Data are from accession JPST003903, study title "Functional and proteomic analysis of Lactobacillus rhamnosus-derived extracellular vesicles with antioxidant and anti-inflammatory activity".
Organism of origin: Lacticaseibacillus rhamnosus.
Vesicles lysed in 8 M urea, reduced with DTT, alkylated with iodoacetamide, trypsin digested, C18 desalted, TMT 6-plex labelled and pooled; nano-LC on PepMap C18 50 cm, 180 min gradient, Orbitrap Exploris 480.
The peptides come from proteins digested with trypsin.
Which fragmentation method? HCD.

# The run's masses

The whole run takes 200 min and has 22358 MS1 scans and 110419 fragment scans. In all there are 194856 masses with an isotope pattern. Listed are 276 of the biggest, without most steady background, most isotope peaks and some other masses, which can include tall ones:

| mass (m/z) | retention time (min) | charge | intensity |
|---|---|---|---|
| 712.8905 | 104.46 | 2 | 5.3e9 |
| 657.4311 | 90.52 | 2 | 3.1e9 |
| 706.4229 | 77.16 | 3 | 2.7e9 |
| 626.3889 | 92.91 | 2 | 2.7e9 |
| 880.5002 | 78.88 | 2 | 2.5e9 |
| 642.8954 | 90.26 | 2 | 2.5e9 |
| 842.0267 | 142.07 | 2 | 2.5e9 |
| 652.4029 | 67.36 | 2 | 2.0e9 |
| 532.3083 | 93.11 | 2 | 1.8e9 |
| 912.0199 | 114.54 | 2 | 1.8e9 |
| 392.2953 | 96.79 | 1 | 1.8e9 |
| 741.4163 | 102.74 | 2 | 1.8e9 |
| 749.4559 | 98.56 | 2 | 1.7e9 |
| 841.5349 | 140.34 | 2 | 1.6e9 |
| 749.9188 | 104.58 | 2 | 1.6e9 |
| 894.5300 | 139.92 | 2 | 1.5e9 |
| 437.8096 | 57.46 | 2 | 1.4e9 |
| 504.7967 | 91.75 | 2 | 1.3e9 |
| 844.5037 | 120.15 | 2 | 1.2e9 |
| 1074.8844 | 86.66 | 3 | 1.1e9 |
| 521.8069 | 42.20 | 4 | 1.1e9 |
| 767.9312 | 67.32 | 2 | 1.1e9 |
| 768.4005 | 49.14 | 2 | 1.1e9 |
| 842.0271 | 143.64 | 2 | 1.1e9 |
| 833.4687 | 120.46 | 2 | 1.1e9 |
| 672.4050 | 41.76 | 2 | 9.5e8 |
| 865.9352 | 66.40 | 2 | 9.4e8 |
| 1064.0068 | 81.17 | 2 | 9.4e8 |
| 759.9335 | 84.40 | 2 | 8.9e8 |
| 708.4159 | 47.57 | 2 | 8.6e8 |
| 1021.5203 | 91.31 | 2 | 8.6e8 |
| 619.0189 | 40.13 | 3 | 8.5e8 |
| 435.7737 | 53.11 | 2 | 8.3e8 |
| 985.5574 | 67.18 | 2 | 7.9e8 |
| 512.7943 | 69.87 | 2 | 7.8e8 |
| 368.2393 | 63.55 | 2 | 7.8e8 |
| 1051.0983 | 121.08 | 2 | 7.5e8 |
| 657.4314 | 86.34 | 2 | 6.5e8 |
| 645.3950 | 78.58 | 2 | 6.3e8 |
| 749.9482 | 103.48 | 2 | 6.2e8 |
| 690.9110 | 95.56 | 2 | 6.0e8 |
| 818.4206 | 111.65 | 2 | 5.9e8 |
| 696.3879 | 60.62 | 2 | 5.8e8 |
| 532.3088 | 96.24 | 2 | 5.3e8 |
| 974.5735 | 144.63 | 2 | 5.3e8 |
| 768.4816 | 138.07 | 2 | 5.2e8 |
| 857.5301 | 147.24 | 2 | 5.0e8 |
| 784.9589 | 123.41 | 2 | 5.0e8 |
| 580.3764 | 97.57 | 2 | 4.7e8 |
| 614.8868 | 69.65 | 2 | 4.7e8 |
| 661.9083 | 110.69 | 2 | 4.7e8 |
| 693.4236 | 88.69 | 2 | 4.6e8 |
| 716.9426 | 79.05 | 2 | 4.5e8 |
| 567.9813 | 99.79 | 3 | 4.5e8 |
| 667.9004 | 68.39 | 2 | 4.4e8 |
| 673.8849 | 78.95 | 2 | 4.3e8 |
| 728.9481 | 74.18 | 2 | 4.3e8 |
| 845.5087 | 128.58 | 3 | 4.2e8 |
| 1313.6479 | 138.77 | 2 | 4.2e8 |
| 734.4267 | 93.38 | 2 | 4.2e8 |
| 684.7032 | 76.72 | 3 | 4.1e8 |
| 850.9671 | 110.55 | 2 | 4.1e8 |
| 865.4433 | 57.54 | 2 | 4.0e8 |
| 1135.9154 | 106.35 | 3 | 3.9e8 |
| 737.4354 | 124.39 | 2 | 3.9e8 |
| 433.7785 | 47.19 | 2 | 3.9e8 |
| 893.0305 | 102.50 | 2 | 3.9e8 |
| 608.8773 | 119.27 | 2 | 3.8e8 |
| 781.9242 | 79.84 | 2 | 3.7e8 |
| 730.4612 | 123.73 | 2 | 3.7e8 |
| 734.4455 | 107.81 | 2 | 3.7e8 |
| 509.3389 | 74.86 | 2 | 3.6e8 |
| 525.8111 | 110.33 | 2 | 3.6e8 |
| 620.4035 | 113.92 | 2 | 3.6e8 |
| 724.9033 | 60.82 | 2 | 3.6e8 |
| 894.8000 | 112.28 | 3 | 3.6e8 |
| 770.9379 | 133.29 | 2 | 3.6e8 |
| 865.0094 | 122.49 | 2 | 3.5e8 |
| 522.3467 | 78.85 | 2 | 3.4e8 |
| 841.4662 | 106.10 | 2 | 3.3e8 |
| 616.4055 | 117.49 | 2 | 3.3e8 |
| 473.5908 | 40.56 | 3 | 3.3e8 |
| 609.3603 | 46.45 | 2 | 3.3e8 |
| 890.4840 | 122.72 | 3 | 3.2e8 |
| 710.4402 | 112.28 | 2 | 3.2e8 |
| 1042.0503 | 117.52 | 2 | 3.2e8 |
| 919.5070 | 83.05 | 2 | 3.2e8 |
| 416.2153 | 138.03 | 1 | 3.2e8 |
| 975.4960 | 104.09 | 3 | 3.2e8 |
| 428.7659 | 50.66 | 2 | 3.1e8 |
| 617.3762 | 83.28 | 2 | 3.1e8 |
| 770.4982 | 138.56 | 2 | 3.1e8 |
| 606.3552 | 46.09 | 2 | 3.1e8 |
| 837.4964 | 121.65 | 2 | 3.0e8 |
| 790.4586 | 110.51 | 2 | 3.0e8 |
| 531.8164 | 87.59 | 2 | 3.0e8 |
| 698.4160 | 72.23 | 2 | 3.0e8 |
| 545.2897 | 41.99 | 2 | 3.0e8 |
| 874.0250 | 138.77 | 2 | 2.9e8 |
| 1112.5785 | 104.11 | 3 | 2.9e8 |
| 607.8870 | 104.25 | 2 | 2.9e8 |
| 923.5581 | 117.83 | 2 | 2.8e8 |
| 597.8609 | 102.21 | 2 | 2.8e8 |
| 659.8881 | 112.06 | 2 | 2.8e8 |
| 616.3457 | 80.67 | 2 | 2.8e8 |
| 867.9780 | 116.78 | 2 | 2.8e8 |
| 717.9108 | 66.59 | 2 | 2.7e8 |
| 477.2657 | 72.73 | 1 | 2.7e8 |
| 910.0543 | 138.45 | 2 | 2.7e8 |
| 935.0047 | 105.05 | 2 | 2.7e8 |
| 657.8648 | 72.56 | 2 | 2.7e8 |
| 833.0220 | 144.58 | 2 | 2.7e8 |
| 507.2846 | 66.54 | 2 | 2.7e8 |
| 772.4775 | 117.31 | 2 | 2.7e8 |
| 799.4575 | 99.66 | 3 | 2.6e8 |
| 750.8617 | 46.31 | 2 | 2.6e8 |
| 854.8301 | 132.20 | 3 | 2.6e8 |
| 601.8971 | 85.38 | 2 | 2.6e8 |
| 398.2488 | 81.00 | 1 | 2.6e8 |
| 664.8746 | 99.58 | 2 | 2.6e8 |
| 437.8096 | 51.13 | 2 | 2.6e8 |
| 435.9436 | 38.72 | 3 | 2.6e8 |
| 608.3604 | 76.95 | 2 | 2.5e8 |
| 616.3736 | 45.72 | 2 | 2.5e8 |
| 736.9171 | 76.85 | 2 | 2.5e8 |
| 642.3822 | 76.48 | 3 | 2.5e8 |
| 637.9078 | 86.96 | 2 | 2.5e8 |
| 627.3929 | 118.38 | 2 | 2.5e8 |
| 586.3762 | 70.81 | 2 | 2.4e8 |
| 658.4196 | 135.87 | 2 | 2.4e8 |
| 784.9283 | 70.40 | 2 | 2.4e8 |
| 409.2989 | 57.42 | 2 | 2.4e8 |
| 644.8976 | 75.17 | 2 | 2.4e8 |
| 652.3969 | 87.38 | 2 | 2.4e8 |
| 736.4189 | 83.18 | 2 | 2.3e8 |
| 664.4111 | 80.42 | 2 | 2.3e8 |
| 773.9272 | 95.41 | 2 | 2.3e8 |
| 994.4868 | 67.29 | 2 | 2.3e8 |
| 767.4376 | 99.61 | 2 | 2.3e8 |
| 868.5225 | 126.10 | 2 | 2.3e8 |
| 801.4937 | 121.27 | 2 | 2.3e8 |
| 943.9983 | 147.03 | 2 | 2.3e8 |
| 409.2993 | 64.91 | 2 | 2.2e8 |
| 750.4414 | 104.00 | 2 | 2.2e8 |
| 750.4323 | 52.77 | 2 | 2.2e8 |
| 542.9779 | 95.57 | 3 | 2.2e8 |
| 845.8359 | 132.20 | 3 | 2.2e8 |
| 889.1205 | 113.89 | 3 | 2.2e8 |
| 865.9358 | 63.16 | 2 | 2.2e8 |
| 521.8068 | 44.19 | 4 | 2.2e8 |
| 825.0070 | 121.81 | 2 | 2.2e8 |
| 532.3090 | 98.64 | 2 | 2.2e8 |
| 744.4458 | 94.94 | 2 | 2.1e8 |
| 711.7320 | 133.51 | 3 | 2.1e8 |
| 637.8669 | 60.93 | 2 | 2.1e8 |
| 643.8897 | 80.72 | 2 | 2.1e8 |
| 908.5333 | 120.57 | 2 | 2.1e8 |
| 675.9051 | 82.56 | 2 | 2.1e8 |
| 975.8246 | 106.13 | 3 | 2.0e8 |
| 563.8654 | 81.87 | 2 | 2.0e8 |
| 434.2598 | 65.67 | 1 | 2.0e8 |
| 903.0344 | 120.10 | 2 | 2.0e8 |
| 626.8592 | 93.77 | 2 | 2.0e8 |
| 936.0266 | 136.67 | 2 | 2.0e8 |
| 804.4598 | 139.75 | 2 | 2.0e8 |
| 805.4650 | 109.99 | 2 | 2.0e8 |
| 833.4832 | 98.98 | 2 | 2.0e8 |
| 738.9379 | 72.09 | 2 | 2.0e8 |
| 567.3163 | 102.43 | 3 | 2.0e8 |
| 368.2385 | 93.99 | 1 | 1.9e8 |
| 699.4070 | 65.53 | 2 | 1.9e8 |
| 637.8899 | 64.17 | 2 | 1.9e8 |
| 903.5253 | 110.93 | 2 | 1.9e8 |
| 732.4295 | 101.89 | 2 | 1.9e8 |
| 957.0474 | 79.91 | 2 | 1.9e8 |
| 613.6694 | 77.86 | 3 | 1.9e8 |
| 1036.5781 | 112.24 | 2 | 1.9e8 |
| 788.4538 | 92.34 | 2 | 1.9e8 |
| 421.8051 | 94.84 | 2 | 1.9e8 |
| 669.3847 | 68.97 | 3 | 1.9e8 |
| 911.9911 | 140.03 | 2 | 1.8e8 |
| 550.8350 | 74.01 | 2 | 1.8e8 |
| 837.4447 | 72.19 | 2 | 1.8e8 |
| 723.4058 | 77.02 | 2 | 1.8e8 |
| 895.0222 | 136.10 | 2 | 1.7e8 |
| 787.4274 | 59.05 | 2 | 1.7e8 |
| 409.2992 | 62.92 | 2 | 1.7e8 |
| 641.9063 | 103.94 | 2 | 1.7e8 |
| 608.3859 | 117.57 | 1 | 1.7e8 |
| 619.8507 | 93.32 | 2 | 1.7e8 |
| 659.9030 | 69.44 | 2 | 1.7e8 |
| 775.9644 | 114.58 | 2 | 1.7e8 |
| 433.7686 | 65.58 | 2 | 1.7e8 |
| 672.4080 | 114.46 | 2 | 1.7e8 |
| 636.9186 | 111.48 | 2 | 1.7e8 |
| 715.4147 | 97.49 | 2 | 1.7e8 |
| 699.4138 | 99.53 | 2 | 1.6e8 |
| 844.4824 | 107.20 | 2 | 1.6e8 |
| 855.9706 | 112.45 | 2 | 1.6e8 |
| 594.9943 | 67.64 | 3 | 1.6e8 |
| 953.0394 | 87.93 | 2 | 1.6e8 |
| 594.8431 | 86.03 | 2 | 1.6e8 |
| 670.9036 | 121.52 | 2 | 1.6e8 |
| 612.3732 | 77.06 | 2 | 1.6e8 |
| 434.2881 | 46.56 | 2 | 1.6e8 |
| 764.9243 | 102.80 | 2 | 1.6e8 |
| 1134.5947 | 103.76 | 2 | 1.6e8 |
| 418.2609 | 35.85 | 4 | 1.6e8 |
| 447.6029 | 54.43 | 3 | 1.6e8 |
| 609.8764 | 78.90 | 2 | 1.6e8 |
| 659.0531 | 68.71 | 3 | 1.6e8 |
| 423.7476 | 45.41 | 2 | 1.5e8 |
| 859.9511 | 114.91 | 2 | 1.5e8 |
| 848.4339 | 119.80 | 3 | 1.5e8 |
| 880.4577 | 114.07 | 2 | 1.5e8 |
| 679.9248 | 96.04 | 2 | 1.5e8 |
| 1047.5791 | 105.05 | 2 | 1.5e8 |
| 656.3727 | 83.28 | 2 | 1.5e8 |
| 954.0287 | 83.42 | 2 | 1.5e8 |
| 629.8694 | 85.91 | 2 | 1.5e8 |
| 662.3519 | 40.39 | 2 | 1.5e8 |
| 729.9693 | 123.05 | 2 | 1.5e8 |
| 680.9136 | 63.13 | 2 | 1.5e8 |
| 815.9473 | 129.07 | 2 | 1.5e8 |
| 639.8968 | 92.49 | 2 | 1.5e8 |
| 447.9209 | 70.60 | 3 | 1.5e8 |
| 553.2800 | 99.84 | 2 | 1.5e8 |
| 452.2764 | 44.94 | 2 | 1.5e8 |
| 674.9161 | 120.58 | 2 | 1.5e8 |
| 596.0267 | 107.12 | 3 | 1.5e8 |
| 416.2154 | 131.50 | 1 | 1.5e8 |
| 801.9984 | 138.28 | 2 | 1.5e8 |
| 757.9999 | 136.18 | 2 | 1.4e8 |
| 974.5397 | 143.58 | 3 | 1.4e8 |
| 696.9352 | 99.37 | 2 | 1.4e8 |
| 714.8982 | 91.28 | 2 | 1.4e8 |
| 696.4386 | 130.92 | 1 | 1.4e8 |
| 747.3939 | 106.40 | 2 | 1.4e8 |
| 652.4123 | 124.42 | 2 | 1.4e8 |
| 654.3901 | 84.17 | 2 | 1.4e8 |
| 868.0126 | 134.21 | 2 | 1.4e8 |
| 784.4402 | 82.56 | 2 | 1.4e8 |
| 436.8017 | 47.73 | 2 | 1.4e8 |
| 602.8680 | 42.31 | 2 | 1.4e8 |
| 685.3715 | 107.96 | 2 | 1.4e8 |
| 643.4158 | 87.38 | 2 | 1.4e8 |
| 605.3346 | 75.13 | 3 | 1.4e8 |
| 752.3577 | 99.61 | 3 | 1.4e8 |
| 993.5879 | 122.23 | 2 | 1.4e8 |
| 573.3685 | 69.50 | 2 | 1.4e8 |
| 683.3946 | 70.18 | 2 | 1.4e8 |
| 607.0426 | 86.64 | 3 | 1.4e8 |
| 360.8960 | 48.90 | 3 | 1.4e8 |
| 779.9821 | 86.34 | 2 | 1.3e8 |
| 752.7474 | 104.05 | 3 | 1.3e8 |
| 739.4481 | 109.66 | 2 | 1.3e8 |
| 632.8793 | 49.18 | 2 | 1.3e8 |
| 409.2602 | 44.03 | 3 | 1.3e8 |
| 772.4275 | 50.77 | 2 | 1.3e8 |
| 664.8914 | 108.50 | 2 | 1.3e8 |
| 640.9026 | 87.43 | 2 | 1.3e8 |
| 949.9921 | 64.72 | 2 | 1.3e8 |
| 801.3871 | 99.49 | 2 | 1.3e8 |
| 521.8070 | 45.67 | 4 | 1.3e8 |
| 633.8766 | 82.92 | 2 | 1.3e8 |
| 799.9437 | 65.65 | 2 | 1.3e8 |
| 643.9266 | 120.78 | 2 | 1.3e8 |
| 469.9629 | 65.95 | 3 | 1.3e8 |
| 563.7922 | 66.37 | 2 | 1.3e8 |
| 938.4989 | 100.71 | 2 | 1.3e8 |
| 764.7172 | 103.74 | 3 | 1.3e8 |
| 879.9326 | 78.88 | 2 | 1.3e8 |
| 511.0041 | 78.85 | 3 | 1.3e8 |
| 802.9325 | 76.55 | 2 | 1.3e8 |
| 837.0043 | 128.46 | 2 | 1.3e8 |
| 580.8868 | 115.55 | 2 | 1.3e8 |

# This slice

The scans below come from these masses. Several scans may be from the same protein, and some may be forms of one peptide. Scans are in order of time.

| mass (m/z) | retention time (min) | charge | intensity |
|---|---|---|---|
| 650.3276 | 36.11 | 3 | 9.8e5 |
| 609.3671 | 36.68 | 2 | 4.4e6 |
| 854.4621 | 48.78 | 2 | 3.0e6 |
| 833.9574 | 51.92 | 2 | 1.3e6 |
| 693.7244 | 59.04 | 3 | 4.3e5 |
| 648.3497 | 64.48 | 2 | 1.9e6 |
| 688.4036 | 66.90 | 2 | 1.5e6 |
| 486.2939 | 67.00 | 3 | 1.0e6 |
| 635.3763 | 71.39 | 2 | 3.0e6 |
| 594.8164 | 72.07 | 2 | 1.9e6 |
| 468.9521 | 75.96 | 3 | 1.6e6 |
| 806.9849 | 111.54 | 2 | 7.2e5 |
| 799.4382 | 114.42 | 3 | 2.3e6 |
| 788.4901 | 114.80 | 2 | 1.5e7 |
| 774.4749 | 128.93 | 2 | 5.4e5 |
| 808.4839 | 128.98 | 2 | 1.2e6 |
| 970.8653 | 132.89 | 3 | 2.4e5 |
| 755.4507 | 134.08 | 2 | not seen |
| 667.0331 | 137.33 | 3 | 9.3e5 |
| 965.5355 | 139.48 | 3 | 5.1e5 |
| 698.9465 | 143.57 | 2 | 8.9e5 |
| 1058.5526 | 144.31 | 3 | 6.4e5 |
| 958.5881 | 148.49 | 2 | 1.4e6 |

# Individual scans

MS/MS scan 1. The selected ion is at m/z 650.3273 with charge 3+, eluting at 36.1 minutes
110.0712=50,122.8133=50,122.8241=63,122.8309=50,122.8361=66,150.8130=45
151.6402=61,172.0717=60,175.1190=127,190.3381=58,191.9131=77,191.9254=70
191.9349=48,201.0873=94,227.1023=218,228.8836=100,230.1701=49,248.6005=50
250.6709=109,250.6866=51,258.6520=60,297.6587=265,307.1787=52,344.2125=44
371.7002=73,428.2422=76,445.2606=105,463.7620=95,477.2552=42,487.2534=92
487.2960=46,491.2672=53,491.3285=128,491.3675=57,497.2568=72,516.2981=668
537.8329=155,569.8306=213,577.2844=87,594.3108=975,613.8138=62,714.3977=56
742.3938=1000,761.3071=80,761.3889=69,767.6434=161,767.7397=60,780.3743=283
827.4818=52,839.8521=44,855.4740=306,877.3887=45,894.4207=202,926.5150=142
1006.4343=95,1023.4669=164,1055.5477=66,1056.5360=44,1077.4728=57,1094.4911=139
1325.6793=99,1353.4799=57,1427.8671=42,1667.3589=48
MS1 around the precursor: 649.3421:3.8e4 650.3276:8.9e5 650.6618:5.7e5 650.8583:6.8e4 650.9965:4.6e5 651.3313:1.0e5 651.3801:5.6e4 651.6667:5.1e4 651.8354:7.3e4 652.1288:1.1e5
Candidate: [+229.1629]-NTAPEIAENGEPGQHR
Chance of being right: 99%
Protein: GTPase Obg (obgE, A0AAP8J200)
Assigned peaks:
imm H: 110.0712
NG internal: 172.0717
y1: 175.1190
AE internal: 201.0873
PE internal: 227.1023
whole tag: 230.1701
y5++: 297.6587
b1: 344.2125
b2: 445.2606
y4: 497.2568
b3: 516.2981
y5-NH3: 577.2844
y5: 594.3108
a5: 714.3977
b5: 742.3938
y7: 780.3743
a6: 827.4818
b6: 855.4740
y8-NH3: 877.3887
y8: 894.4207
b7: 926.5150
y9-NH3: 1006.4343
y9: 1023.4669
b8: 1055.5477
y10-NH3: 1077.4728
y10: 1094.4911

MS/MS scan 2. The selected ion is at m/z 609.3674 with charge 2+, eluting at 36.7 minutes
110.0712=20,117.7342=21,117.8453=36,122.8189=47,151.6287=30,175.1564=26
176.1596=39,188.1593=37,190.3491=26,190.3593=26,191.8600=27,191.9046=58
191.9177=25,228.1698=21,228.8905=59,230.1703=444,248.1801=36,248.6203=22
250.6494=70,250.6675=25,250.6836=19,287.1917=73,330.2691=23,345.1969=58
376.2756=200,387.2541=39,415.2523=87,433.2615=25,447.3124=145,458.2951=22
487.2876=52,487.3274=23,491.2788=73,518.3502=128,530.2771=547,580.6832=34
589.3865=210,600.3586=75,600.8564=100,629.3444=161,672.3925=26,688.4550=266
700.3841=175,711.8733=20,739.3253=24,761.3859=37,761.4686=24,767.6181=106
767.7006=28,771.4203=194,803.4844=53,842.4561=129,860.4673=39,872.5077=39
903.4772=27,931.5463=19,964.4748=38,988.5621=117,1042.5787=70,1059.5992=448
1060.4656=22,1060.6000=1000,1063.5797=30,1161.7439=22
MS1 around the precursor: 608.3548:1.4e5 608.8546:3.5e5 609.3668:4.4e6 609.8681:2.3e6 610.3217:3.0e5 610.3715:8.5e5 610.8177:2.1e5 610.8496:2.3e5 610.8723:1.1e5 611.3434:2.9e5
Candidate: [+229.1629]-GQDVAAAK[+229.1629]
Chance of being right: 99%
Protein: PTS system mannitol-specific EIICB component (HWN39_10850, A0A5P5ZF50)
Assigned peaks:
whole tag: 230.1703
b1: 287.1917
y1: 376.2756
a2: 387.2541
b2: 415.2523
y2: 447.3124
y3: 518.3502
b3: 530.2771
y4: 589.3865
precursor-H2O++: 600.3586
precursor-NH3++: 600.8564
b4: 629.3444
a5: 672.3925
y5: 688.4550
b5: 700.3841
b6: 771.4203
y6: 803.4844
b7: 842.4561
y7: 931.5463

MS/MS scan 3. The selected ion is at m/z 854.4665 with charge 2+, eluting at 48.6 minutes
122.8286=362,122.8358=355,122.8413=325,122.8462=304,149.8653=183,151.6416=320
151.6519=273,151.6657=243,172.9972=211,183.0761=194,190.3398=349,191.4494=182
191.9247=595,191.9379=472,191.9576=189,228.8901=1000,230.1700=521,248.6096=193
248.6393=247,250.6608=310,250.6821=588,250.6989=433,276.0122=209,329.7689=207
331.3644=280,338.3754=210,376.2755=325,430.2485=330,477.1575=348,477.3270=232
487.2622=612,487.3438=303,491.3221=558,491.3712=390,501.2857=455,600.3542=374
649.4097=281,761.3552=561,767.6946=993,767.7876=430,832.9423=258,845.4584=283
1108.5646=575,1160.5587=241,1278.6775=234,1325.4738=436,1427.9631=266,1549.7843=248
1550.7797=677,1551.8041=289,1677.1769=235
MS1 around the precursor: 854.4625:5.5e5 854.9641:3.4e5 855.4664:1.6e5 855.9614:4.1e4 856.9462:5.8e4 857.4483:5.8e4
Candidate: [+229.1629]-AEAVGGTDETATK[+229.1629]
Chance of being right: 99%
Protein: PTS system mannitol-specific EIICB component (HWN39_10850, A0A5P5ZF50)
Assigned peaks:
whole tag: 230.1700
y1: 376.2755
b2: 430.2485
y2: 477.3270
b3: 501.2857
b4: 600.3542
y4: 649.4097
precursor-H2O++: 845.4584
y9: 1108.5646
b10: 1160.5587
y11: 1278.6775

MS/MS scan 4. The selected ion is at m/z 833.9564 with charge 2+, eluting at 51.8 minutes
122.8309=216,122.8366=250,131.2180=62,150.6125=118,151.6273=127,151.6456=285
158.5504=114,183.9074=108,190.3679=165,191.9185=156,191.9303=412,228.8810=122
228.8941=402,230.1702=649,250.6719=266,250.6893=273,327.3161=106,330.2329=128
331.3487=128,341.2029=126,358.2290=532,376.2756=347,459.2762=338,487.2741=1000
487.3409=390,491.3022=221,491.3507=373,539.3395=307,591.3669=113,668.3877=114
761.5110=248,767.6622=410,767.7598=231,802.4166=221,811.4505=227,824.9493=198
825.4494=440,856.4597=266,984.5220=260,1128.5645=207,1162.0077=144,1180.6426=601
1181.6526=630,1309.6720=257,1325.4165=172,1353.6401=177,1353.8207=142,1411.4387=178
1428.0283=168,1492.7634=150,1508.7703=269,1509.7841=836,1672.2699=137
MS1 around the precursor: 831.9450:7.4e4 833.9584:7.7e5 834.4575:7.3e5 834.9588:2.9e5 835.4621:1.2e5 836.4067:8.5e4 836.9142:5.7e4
Candidate: [+229.1629]-QEPVQSTEYK[+229.1629]
Chance of being right: 99%
Protein: GTPase Obg (obgE, A0AAP8J200)
Assigned peaks:
whole tag: 230.1702
a1: 330.2329
b1: 358.2290
y1: 376.2756
a2: 459.2762
b2: 487.2741
y2: 539.3395
y3: 668.3877
b5: 811.4505
precursor-H2O++: 824.9493
precursor-NH3++: 825.4494
y5: 856.4597
y6: 984.5220
b8: 1128.5645
y8: 1180.6426
y8 M+1: 1181.6526
y9: 1309.6720

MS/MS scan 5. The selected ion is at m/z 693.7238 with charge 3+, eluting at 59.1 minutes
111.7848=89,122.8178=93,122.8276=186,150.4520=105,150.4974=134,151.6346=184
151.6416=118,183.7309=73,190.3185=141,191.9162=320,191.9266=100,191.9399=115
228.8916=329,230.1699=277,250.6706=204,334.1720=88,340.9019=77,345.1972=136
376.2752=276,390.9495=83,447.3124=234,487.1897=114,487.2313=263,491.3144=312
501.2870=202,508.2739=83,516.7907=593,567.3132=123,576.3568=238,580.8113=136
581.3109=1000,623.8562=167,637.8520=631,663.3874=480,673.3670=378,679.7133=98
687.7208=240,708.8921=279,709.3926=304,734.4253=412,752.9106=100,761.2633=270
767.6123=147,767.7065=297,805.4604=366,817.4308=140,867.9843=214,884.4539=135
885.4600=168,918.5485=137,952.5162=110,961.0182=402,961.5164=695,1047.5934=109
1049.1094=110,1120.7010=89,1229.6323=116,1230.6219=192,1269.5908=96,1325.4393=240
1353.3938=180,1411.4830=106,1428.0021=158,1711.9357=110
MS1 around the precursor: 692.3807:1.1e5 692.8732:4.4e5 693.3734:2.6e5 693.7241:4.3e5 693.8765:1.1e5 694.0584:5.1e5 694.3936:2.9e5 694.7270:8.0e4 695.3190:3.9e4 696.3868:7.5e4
Candidate: [+229.1629]-DK[+229.1629]GTGDELAASEAK[+229.1629]
Chance of being right: 99%
Protein: PTS system mannitol-specific EIICB component (HWN39_10850, A0A5P5ZF50)
Assigned peaks:
whole tag: 230.1699
b1: 345.1972
y1: 376.2752
y2: 447.3124
b6-NH3++: 508.2739
b6++: 516.7907
y3: 576.3568
b7++: 581.3109
b8++: 637.8520
y4: 663.3874
b9++: 673.3670
precursor-H2O+++: 687.7208
b10++: 708.8921
b10++ M+1: 709.3926
y5: 734.4253
y6: 805.4604
y13++: 867.9843
y7: 918.5485
y8: 1047.5934

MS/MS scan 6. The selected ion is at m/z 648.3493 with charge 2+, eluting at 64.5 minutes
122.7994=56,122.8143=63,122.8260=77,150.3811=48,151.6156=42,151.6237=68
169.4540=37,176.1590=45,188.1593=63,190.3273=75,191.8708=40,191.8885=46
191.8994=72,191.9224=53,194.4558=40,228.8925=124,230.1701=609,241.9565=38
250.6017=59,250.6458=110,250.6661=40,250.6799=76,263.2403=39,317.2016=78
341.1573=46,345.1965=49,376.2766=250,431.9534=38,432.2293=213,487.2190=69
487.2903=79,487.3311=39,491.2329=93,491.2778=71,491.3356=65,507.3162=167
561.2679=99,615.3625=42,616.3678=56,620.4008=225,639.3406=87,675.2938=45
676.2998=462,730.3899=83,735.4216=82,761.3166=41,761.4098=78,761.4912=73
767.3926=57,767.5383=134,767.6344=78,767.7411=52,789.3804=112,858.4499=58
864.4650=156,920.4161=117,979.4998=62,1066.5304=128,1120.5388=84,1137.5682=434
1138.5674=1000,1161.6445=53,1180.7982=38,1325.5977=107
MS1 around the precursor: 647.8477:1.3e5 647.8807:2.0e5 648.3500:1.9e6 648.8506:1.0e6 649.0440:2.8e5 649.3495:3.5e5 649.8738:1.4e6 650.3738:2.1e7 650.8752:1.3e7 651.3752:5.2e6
Candidate: [+229.1629]-SDEDIMK[+229.1629]
Chance of being right: 99%
Protein: Tagatose-6-phosphate kinase (lacC, A0A7Y7QE88)
Assigned peaks:
whole tag: 230.1701
b1: 317.2016
y1: 376.2766
b2: 432.2293
y2: 507.3162
b3: 561.2679
y3: 620.4008
precursor-H2O++: 639.3406
b4: 676.2998
y4: 735.4216
b5: 789.3804
y5: 864.4650
b6: 920.4161
y6: 979.4998

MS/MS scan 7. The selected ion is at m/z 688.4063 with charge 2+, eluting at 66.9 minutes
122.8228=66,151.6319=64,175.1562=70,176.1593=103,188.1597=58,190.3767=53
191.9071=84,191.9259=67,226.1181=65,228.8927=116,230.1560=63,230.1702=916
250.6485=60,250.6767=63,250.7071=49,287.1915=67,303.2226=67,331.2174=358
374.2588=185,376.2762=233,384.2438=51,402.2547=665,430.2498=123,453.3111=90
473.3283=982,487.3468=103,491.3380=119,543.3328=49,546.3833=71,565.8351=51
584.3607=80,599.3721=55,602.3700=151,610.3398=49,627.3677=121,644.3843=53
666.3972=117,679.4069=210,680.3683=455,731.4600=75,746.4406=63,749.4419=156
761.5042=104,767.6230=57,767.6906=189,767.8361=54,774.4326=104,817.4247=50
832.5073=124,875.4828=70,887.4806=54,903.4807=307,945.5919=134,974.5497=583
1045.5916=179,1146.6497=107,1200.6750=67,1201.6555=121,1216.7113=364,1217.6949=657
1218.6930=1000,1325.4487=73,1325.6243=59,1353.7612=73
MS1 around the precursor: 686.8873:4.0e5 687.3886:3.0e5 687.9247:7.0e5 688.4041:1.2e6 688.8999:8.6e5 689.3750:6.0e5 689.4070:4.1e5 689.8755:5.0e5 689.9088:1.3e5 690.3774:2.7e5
Candidate: [+229.1629]-TAPQFEPK[+229.1629]
Chance of being right: 99%
Protein: GTPase Obg (obgE, A0AAP8J200)
Assigned peaks:
PQ internal: 226.1181
whole tag: 230.1702
a1: 303.2226
b1: 331.2174
a2: 374.2588
y1: 376.2762
b2-H2O: 384.2438
b2: 402.2547
y5-H2O++: 430.2498
y2: 473.3283
y3-H2O: 584.3607
a4: 599.3721
y3: 602.3700
b4-NH3: 610.3398
b4: 627.3677
a5: 746.4406
y4: 749.4419
b5: 774.4326
a6: 875.4828
b6: 903.4807
y6: 974.5497
y7: 1045.5916

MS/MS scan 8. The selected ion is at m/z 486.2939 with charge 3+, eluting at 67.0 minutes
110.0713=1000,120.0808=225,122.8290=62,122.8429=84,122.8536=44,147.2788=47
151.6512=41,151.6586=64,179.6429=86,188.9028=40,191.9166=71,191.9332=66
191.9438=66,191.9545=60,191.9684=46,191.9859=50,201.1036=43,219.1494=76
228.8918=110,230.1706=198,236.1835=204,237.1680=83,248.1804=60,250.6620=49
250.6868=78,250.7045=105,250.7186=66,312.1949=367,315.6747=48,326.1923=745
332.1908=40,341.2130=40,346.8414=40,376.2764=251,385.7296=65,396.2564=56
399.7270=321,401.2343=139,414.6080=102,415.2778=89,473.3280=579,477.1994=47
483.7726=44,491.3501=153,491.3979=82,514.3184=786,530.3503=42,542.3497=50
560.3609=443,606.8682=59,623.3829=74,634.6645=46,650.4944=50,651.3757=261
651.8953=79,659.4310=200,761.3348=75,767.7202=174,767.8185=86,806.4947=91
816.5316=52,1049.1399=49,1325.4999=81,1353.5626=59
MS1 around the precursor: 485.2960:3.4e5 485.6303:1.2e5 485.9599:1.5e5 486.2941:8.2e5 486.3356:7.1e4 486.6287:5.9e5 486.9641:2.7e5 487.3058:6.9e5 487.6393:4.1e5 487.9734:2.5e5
Candidate: [+229.1629]-GNIHFVSPK[+229.1629]
Chance of being right: 99%
Protein: GTPase Obg (obgE, A0AAP8J200)
Assigned peaks:
imm H: 110.0713
imm F: 120.0808
whole tag: 230.1706
y2++: 237.1680
b4++: 326.1923
y1: 376.2764
b5++: 399.7270
b2: 401.2343
y2: 473.3280
b7-H2O++: 483.7726
b3: 514.3184
y3-H2O: 542.3497
y3: 560.3609
a4: 623.3829
b4: 651.3757
y4: 659.4310
y5: 806.4947

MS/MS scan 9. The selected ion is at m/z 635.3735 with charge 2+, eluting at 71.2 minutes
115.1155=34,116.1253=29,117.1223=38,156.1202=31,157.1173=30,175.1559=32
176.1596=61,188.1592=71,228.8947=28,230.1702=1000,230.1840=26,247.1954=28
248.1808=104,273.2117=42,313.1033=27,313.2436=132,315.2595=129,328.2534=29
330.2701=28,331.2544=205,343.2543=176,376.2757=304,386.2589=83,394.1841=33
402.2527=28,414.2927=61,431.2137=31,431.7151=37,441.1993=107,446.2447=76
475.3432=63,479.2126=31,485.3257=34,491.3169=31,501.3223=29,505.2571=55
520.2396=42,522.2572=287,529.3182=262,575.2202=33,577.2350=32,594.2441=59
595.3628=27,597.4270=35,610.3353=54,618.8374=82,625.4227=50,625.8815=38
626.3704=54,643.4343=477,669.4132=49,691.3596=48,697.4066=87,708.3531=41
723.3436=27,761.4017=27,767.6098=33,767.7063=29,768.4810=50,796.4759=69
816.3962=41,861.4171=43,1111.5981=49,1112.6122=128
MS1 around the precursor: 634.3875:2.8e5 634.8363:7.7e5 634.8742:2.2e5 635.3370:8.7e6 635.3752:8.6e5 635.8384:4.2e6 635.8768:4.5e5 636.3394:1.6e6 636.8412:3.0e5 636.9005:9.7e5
Candidate: no reliable match

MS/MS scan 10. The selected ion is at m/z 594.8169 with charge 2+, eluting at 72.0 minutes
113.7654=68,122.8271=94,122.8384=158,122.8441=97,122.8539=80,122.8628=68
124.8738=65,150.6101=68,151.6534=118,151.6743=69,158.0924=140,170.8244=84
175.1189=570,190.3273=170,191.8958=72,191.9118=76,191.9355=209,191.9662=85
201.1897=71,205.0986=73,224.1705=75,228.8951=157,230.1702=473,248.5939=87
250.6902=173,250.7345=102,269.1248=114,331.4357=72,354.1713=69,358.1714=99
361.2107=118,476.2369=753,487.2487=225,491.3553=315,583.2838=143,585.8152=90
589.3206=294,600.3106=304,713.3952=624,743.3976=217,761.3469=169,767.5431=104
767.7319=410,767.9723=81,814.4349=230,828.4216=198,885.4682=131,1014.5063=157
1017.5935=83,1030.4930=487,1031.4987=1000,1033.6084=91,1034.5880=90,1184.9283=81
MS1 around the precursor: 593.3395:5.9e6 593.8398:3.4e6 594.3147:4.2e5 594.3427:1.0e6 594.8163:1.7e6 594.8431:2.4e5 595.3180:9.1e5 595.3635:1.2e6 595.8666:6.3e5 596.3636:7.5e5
Candidate: [+229.1629]-MDLPGAAER
Chance of being right: 99%
Protein: GTPase Obg (obgE, A0AAP8J200)
Assigned peaks:
y1-NH3: 158.0924
y1: 175.1189
whole tag: 230.1702
y3-NH3: 358.1714
b1: 361.2107
b2: 476.2369
y6-NH3: 583.2838
precursor-H2O++: 585.8152
b3: 589.3206
y6: 600.3106
y7: 713.3952
b5: 743.3976
b6: 814.4349
y8: 828.4216
b7: 885.4682
b8: 1014.5063

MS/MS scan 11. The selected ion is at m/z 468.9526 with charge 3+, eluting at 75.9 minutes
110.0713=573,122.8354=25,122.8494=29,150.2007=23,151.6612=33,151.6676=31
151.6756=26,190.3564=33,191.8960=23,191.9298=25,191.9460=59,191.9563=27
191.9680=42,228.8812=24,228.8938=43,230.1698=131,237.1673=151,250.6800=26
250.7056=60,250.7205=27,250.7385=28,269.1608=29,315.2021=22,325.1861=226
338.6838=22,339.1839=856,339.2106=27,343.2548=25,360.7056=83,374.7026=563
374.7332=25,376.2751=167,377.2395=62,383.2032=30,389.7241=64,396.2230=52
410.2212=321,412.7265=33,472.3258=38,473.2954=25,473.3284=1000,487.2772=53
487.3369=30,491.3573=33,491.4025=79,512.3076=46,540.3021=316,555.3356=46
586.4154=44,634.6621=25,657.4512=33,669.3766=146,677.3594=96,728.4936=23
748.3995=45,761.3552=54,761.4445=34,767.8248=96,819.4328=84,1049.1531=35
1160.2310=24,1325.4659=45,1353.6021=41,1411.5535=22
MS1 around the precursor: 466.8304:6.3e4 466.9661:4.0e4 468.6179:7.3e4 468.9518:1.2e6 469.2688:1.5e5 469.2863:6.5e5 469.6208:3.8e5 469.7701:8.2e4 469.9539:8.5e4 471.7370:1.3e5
Candidate: [+229.1629]-FYHAAIPK[+229.1629]
Chance of being right: 99%
Protein: Tagatose-6-phosphate kinase (lacC, A0A7Y7QE88)
Assigned peaks:
imm H: 110.0713
whole tag: 230.1698
y2++: 237.1673
b3++: 339.1839
b4++: 374.7026
y1: 376.2751
b1: 377.2395
b5++: 410.2212
y2: 473.3284
a2: 512.3076
b2: 540.3021
y3: 586.4154
y4: 657.4512
b3: 677.3594
y5: 728.4936
b4: 748.3995
b5: 819.4328

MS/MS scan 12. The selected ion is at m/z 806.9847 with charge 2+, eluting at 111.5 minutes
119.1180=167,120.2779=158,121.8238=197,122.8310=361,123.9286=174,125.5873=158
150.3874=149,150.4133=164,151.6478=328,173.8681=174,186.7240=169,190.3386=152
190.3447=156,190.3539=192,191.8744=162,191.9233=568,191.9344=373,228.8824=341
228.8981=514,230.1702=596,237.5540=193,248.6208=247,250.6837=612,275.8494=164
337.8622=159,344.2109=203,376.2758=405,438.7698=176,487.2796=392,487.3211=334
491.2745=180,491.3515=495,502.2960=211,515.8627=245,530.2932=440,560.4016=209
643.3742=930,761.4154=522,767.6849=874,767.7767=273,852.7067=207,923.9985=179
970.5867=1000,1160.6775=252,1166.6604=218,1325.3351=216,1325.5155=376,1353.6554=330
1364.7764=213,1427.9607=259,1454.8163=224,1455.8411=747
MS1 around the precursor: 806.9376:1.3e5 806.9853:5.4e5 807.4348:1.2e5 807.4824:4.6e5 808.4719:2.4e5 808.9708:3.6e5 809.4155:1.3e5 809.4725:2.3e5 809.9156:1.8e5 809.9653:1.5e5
Candidate: [+229.1629]-GGWLPNAQLAK[+229.1629]
Chance of being right: 75%
Protein: PTS system mannitol-specific EIICB component (HWN39_10850, A0A5P5ZF50), if the peptide is right
Assigned peaks:
whole tag: 230.1702
b2: 344.2109
y1: 376.2758
a3: 502.2960
b3: 530.2932
y3: 560.4016
b4: 643.3742
y7: 970.5867
b9: 1166.6604

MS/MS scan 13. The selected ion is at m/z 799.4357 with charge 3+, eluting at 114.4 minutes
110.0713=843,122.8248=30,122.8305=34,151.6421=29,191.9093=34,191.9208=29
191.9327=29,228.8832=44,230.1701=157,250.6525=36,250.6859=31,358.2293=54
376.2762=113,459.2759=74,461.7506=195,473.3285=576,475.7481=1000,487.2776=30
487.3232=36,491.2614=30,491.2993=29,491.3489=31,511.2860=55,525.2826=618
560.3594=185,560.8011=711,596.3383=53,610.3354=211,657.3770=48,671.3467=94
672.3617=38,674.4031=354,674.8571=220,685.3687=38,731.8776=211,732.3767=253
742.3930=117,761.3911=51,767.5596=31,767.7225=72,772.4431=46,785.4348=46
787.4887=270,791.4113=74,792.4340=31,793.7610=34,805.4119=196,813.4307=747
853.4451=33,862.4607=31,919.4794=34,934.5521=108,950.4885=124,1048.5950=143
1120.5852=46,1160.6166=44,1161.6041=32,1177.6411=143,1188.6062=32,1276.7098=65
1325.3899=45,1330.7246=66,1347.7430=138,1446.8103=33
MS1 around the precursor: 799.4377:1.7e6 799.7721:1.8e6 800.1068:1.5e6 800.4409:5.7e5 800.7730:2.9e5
Candidate: [+229.1629]-QTPDAAHVAVENFLNSPK[+229.1629]
Chance of being right: 99%
Protein: PTS system mannitol-specific EIICB component (HWN39_10850, A0A5P5ZF50)
Assigned peaks:
imm H: 110.0713
whole tag: 230.1701
b1: 358.2293
y1: 376.2762
b2: 459.2759
y2: 473.3285
b7++: 475.7481
b8++: 525.2826
y3: 560.3594
b9++: 560.8011
b10++: 610.3354
y4-NH3: 657.3770
y4: 674.4031
b11++: 674.8571
b12++: 731.8776
b12++ M+1: 732.3767
b5: 742.3930
a6: 785.4348
y5: 787.4887
y12++: 792.4340
precursor-NH3+++: 793.7610
b13++: 805.4119
b6: 813.4307
b14-NH3++: 853.4451
y6: 934.5521
b7: 950.4885
y7: 1048.5950
b9: 1120.5852
y8-NH3: 1160.6166
y8: 1177.6411
y9: 1276.7098
y10-NH3: 1330.7246
y10: 1347.7430
y11: 1446.8103

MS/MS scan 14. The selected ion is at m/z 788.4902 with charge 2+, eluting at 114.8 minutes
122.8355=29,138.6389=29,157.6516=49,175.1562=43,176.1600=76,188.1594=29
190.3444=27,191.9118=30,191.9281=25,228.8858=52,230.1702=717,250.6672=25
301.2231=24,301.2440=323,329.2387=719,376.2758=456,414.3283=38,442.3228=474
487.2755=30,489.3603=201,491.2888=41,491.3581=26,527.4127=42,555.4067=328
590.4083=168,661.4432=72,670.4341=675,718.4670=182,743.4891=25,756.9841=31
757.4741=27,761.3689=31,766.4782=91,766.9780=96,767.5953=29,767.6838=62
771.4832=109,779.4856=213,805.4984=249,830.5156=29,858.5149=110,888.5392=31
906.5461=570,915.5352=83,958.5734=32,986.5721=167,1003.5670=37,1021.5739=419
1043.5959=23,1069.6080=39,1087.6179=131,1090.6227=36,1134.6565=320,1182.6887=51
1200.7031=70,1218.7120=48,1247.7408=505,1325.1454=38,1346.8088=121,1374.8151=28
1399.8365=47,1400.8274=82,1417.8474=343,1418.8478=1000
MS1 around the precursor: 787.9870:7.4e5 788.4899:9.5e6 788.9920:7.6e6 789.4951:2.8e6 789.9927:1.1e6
Candidate: [+229.1629]-VLLDTSGATLK[+229.1629]
Chance of being right: 99%
Protein: Tagatose-6-phosphate kinase (lacC, A0A7Y7QE88)
Assigned peaks:
whole tag: 230.1702
a1: 301.2440
b1: 329.2387
y1: 376.2758
a2: 414.3283
b2: 442.3228
y2: 489.3603
a3: 527.4127
b3: 555.4067
y3: 590.4083
y4: 661.4432
b4: 670.4341
y5: 718.4670
a5: 743.4891
b5: 771.4832
precursor-H2O++: 779.4856
y6: 805.4984
a6: 830.5156
b6: 858.5149
y7-H2O: 888.5392
y7: 906.5461
b7: 915.5352
a8: 958.5734
b8: 986.5721
y8-H2O: 1003.5670
y8: 1021.5739
b9-H2O: 1069.6080
b9: 1087.6179
y9: 1134.6565
b10-H2O: 1182.6887
b10: 1200.7031
y10: 1247.7408

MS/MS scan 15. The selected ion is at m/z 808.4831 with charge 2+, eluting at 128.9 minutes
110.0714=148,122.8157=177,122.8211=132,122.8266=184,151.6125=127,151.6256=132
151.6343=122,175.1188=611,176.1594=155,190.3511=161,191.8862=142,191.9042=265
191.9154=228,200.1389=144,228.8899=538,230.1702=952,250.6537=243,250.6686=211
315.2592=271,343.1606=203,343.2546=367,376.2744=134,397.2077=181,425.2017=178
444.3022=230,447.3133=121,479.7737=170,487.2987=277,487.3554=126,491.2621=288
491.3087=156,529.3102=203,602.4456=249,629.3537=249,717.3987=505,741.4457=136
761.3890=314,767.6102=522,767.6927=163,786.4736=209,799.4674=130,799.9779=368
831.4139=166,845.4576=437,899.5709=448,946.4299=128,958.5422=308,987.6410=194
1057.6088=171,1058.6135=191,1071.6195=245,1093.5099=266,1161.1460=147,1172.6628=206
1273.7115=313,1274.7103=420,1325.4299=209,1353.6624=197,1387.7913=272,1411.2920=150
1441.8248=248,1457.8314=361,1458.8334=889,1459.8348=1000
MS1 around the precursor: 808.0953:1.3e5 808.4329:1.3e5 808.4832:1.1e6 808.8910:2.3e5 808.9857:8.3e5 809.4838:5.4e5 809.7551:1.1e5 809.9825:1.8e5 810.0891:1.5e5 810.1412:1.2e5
Candidate: [+229.1629]-LTTGDQLVLSAIR
Chance of being right: 99%
Protein: 50S ribosomal protein L7 (BWR10_07625, A0A2A5L7E7)
Assigned peaks:
y1: 175.1188
whole tag: 230.1702
a1: 315.2592
b1: 343.2546
b2: 444.3022
b5: 717.3987
b6: 845.4576
y8: 899.5709
b7: 958.5422
b8: 1057.6088
b8 M+1: 1058.6135
y10: 1071.6195
y11: 1172.6628
y12: 1273.7115
y12 M+1: 1274.7103

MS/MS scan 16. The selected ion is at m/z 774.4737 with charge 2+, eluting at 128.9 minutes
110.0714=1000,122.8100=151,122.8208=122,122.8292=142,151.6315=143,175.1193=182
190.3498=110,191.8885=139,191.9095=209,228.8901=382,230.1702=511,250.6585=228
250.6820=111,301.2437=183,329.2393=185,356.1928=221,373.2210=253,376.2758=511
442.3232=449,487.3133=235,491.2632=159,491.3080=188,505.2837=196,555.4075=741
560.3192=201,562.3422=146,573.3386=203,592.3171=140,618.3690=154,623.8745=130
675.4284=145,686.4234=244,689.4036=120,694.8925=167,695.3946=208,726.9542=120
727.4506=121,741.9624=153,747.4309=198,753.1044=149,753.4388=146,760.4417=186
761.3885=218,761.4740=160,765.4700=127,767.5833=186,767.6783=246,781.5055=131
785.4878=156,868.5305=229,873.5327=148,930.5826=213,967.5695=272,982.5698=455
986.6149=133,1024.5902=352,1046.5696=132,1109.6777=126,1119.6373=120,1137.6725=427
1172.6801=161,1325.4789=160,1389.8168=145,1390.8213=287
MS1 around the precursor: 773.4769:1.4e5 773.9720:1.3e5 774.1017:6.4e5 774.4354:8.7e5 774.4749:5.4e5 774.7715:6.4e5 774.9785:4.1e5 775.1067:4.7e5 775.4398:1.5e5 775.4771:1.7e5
Candidate: [+229.1629]-SSTIAAILADK[+229.1629]
Chance of being right: 99%
Protein: CopY/TcrY family copper transport repressor (HWN39_06290, A0A7Y7QG54)
Assigned peaks:
whole tag: 230.1702
y1: 376.2758
y2: 491.3080
b3: 505.2837
y3: 562.3422
b4: 618.3690
y4: 675.4284
b5: 689.4036
b6: 760.4417
precursor-H2O++: 765.4700
b7: 873.5327
y7: 930.5826
b8: 986.6149
b10: 1172.6801
Looks chimeric with: [+229.1629]-VLLPEADGLHNM[+15.9949]VLSLPTR, charge 3, m/z 774.10; its peaks: y1 175.1193, y3 373.2210, b2 442.3232, b3 555.4075, y5 573.3386, y6 686.4234, b5 781.5055, y7 785.4878, b7 967.5695, b8 1024.5902, y9 1046.5696, b9 1137.6725

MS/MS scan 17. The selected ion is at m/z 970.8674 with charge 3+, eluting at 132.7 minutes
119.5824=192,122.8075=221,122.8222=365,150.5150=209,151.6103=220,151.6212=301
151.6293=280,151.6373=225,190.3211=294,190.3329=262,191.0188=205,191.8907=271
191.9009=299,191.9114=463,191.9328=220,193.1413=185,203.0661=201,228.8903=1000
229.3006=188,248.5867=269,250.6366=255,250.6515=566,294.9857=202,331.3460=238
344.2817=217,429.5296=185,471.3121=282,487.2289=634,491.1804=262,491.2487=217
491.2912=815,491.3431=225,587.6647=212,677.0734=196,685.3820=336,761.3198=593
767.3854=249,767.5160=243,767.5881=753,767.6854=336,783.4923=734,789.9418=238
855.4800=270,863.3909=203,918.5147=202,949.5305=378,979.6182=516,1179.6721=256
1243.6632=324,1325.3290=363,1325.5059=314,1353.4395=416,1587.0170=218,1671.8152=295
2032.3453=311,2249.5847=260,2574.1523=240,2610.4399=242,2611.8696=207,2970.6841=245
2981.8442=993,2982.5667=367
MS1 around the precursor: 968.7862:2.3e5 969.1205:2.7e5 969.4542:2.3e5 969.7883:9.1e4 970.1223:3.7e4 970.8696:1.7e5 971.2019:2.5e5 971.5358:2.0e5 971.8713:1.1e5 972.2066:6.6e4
Candidate: [+229.1629]-IQVVNPVGSGDSTLAGLAM[+15.9949]GIHDGK[+229.1629]
Chance of being right: 90%
Protein: Tagatose-6-phosphate kinase (lacC, A0A7Y7QE88)
Assigned peaks:
b2: 471.3121
y4: 685.3820
b5: 783.4923
y6: 855.4800
precursor-CH4SO+++: 949.5305
b7: 979.6182
y10-CH4SO: 1179.6721
y10: 1243.6632

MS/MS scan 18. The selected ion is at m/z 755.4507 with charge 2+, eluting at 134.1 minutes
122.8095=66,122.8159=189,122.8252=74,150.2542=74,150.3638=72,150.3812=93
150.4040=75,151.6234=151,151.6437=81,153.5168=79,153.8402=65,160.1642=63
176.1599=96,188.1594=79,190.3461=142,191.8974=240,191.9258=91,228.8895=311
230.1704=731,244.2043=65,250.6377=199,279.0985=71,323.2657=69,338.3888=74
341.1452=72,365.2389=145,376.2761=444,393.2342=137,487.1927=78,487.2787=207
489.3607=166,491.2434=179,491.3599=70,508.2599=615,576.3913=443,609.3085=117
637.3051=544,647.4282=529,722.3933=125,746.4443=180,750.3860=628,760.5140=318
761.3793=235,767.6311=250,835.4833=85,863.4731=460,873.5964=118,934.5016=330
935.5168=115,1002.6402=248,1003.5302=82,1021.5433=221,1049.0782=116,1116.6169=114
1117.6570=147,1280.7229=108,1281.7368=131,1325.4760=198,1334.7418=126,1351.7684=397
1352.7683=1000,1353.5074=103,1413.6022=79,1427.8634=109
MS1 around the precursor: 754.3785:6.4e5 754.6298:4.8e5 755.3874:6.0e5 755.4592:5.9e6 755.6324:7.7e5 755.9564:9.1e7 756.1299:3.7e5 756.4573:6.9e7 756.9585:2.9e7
Candidate: [+229.1629]-YDEIIASLK[+229.1629]
Chance of being right: 99%
Protein: PTS system mannitol-specific EIICB component (HWN39_10850, A0A5P5ZF50)
Assigned peaks:
whole tag: 230.1704
a1: 365.2389
y1: 376.2761
b1: 393.2342
y2: 489.3607
b2: 508.2599
y3: 576.3913
a3: 609.3085
b3: 637.3051
y4: 647.4282
a4: 722.3933
precursor-H2O++: 746.4443
b4: 750.3860
y5: 760.5140
b5: 863.4731
y6: 873.5964
b6: 934.5016
y7: 1002.6402
b7-H2O: 1003.5302
b7: 1021.5433
b8-H2O: 1116.6169
y8: 1117.6570

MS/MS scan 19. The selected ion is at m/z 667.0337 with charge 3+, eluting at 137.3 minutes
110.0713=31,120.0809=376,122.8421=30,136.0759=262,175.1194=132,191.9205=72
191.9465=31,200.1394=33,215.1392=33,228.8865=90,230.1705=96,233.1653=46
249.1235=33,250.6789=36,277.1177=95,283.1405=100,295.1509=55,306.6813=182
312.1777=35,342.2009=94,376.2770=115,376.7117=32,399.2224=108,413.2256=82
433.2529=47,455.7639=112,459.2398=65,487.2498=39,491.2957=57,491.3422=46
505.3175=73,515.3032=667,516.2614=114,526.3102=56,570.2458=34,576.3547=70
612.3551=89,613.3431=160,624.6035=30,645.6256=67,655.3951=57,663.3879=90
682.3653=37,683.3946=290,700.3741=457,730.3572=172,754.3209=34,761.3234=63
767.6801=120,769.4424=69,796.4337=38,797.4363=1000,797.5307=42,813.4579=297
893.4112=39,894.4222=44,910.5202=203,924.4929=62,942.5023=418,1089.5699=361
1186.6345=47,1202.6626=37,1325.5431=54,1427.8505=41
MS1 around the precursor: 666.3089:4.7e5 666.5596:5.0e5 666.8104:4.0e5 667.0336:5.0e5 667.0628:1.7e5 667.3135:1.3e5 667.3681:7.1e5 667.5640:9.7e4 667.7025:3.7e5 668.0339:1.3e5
Candidate: [+229.1629]-GIDPANIFEISSLTHR
Chance of being right: 99%
Protein: GTPase Obg (obgE, A0AAP8J200)
Assigned peaks:
imm H: 110.0713
imm F: 120.0809
y1: 175.1194
LT internal: 215.1392
whole tag: 230.1705
FE-CO internal: 249.1235
FE internal: 277.1177
PAN internal: 283.1405
y2-NH3: 295.1509
y2: 312.1777
y3: 413.2256
b3: 515.3032
y4: 526.3102
b4: 612.3551
y5: 613.3431
a5: 655.3951
y6-H2O: 682.3653
b5: 683.3946
y6: 700.3741
a6: 769.4424
y7-NH3: 796.4337
b6: 797.4363
y7: 813.4579
b7: 910.5202
y8-H2O: 924.4929
y8: 942.5023
y9: 1089.5699
b9: 1186.6345
y10: 1202.6626

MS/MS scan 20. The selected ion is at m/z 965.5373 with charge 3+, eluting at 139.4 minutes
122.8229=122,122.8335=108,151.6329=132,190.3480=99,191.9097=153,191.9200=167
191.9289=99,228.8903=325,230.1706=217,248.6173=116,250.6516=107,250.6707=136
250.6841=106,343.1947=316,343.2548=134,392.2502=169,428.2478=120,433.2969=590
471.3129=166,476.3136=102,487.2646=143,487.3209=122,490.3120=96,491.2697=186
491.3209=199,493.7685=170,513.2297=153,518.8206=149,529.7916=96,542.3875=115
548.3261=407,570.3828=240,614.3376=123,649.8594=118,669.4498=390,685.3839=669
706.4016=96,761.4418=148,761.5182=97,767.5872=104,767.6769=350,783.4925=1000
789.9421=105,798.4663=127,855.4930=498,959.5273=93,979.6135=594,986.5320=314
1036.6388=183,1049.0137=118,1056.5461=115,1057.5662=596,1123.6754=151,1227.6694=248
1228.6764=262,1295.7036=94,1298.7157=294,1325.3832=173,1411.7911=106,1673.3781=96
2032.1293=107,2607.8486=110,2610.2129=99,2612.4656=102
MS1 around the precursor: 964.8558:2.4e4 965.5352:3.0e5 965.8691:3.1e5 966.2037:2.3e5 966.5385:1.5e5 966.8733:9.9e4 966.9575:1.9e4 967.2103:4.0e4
Compared with scan 17, the neutral mass is about 15.99 Da lighter. The peaks in common include that scan's b2, b5, b7, y4 and y6. Moved by the same mass: that scan's y10 to 1227.6694.
Candidate: [+229.1629]-IQVVNPVGSGDSTLAGLAMGIHDGK[+229.1629]
Chance of being right: 99%
Protein: Tagatose-6-phosphate kinase (lacC, A0A7Y7QE88)
Assigned peaks:
whole tag: 230.1706
y4++: 343.1947
b1: 343.2548
y6++: 428.2478
y2: 433.2969
b2: 471.3129
y7++: 493.7685
PVGSGD internal: 513.2297
a3: 542.3875
y3: 548.3261
b3: 570.3828
y10++: 614.3376
y11++: 649.8594
b4: 669.4498
y4: 685.3839
y12++: 706.4016
b5: 783.4925
y5: 798.4663
y6: 855.4930
precursor-H2O+++: 959.5273
b7: 979.6135
y7: 986.5320
b8: 1036.6388
y20++: 1056.5461
y8: 1057.5662
b9: 1123.6754
y10: 1227.6694
y10 M+1: 1228.6764
b11: 1295.7036
y11: 1298.7157
y12: 1411.7911

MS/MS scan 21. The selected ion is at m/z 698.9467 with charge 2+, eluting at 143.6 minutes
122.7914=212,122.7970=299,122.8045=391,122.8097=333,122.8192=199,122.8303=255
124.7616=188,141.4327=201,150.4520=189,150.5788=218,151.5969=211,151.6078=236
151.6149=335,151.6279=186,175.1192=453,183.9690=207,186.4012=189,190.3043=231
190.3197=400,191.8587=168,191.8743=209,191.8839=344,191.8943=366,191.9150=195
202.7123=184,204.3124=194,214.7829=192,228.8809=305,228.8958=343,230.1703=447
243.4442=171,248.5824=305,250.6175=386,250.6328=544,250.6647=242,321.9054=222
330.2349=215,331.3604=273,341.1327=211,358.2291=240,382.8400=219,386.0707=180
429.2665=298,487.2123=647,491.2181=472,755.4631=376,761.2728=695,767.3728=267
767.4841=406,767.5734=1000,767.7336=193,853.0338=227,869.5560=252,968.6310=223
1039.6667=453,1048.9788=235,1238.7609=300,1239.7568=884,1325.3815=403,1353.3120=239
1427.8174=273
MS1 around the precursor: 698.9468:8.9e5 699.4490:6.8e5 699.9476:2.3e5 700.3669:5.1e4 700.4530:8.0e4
Candidate: [+229.1629]-QAVLNLLGLAR
Chance of being right: 90%
Protein: 50S ribosomal protein L7 (BWR10_07625, A0A2A5L7E7)
Assigned peaks:
y1: 175.1192
whole tag: 230.1703
a1: 330.2349
b1: 358.2291
b2: 429.2665
b5: 755.4631
y8: 869.5560
y9: 968.6310
y10: 1039.6667

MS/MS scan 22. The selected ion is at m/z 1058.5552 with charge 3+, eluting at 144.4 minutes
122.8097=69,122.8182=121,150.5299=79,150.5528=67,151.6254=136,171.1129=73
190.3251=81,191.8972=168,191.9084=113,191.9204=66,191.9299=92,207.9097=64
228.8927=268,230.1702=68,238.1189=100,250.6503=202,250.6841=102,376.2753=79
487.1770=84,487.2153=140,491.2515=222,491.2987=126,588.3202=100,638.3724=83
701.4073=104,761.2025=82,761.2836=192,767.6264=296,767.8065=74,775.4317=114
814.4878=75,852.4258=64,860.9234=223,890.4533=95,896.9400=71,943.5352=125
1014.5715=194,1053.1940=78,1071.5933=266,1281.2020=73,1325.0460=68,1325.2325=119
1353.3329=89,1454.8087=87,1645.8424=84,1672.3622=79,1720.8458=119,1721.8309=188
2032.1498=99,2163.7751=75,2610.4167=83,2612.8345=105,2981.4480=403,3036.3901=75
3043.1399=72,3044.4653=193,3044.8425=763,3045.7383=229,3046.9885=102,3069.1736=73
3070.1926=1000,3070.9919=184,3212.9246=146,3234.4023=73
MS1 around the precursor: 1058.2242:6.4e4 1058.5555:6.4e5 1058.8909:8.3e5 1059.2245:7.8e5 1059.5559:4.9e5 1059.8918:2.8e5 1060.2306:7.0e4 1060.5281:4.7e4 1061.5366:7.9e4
Candidate: [+229.1629]-QTEILEAGPTIAPEDASAFLDHFDK[+229.1629]
Chance of being right: 99%
Protein: Tagatose-6-phosphate kinase (lacC, A0A7Y7QE88)
Assigned peaks:
whole tag: 230.1702
y1: 376.2753
y2: 491.2987
b3: 588.3202
y3: 638.3724
b4: 701.4073
y4: 775.4317
b5: 814.4878
y13++: 860.9234
y5: 890.4533
b6: 943.5352
b7: 1014.5715
b8: 1071.5933
y13: 1720.8458

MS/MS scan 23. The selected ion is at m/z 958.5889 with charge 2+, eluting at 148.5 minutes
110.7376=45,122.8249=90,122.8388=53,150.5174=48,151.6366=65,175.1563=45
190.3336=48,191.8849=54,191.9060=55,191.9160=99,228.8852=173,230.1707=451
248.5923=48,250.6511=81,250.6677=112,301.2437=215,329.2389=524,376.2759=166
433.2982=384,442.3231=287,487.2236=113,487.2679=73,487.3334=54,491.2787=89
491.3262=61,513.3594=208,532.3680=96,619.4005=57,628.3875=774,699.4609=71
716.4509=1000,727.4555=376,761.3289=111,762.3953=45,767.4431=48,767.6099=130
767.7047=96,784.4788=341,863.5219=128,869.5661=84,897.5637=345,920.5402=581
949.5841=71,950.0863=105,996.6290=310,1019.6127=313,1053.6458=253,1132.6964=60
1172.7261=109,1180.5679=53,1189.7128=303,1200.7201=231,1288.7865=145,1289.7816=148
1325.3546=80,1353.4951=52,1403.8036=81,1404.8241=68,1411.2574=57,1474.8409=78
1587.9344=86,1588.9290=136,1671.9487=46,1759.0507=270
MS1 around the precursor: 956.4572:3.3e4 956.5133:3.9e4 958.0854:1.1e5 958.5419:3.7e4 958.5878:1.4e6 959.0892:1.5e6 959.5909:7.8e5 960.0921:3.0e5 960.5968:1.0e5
Candidate: [+229.1629]-VLADVGLVGFPSVGK[+229.1629]
Chance of being right: 99%
Protein: GTPase Obg (obgE, A0AAP8J200)
Assigned peaks:
whole tag: 230.1707
a1: 301.2437
b1: 329.2389
y1: 376.2759
y2: 433.2982
b2: 442.3231
b3: 513.3594
y3: 532.3680
y4: 619.4005
b4: 628.3875
a5: 699.4609
y5: 716.4509
b5: 727.4555
b6: 784.4788
y6: 863.5219
a7: 869.5661
b7: 897.5637
y7: 920.5402
precursor-H2O++: 949.5841
precursor-H2O++ M+1: 950.0863
b8: 996.6290
y8: 1019.6127
b9: 1053.6458
y9: 1132.6964
a10: 1172.7261
y10: 1189.7128
b10: 1200.7201
y11: 1288.7865
y11 M+1: 1289.7816
y12: 1403.8036
y13: 1474.8409
y14: 1587.9344
y14 M+1: 1588.9290

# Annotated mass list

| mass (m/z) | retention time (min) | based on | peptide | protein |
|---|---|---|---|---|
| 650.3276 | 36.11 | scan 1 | [+229.1629]-NTAPEIAENGEPGQHR | obgE |
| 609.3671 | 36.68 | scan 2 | [+229.1629]-GQDVAAAK[+229.1629] | PTS system mannitol-specific EIICB component (A0A5P5ZF50) |
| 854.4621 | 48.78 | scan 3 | [+229.1629]-AEAVGGTDETATK[+229.1629] | PTS system mannitol-specific EIICB component (A0A5P5ZF50) |
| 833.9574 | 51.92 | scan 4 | [+229.1629]-QEPVQSTEYK[+229.1629] | obgE |
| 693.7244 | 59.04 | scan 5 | [+229.1629]-DK[+229.1629]GTGDELAASEAK[+229.1629] | PTS system mannitol-specific EIICB component (A0A5P5ZF50) |
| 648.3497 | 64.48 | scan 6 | [+229.1629]-SDEDIMK[+229.1629] | lacC |
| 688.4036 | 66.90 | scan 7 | [+229.1629]-TAPQFEPK[+229.1629] | obgE |
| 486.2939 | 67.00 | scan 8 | [+229.1629]-GNIHFVSPK[+229.1629] | obgE |
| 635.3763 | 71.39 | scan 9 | unknown | - |
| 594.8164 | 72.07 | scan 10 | [+229.1629]-MDLPGAAER | obgE |
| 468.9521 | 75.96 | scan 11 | [+229.1629]-FYHAAIPK[+229.1629] | lacC |
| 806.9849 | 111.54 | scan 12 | [+229.1629]-GGWLPNAQLAK[+229.1629] (uncertain) | PTS system mannitol-specific EIICB component (A0A5P5ZF50), if the peptide is right |
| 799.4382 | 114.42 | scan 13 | [+229.1629]-QTPDAAHVAVENFLNSPK[+229.1629] | PTS system mannitol-specific EIICB component (A0A5P5ZF50) |
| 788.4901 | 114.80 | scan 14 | [+229.1629]-VLLDTSGATLK[+229.1629] | lacC |
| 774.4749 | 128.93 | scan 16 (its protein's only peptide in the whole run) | [+229.1629]-SSTIAAILADK[+229.1629] | CopY/TcrY family copper transport repressor (A0A7Y7QG54) (rests on one peptide) |
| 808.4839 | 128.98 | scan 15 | [+229.1629]-LTTGDQLVLSAIR | 50S ribosomal protein L7 (A0A2A5L7E7) |
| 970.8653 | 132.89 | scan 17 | [+229.1629]-IQVVNPVGSGDSTLAGLAM[+15.9949]GIHDGK[+229.1629] | lacC |
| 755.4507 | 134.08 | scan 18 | [+229.1629]-YDEIIASLK[+229.1629] | PTS system mannitol-specific EIICB component (A0A5P5ZF50) |
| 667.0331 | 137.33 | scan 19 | [+229.1629]-GIDPANIFEISSLTHR | obgE |
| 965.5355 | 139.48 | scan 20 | [+229.1629]-IQVVNPVGSGDSTLAGLAMGIHDGK[+229.1629] | lacC |
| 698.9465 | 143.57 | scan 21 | [+229.1629]-QAVLNLLGLAR | 50S ribosomal protein L7 (A0A2A5L7E7) |
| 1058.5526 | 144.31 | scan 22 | [+229.1629]-QTEILEAGPTIAPEDASAFLDHFDK[+229.1629] | lacC |
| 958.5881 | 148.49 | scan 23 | [+229.1629]-VLADVGLVGFPSVGK[+229.1629] | obgE |

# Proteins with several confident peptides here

- Scans 1, 4, 7, 8, 10, 19 and 23: 7 peptides of GTPase Obg (obgE, A0AAP8J200). These scans cover residues 125-149, 157-171, 284-292, 304-319 and 334-351 of its 428 residues.
- Scans 2, 3, 5, 13 and 18: 5 peptides of PTS system mannitol-specific EIICB component (HWN39_10850, A0A5P5ZF50). These scans cover residues 352-365, 375-382 and 454-493 of its 605 residues. Scan 12 may belong here too.
- Scans 6, 11, 14, 17, 20 and 22: 5 peptides of Tagatose-6-phosphate kinase (lacC, A0A7Y7QE88). These scans cover residues 100-124, 163-173 and 240-279 of its 314 residues.
- Scans 15 and 21: 2 peptides of 50S ribosomal protein L7 (BWR10_07625, A0A2A5L7E7). These scans cover residues 4-14 and 19-31 of its 99 residues.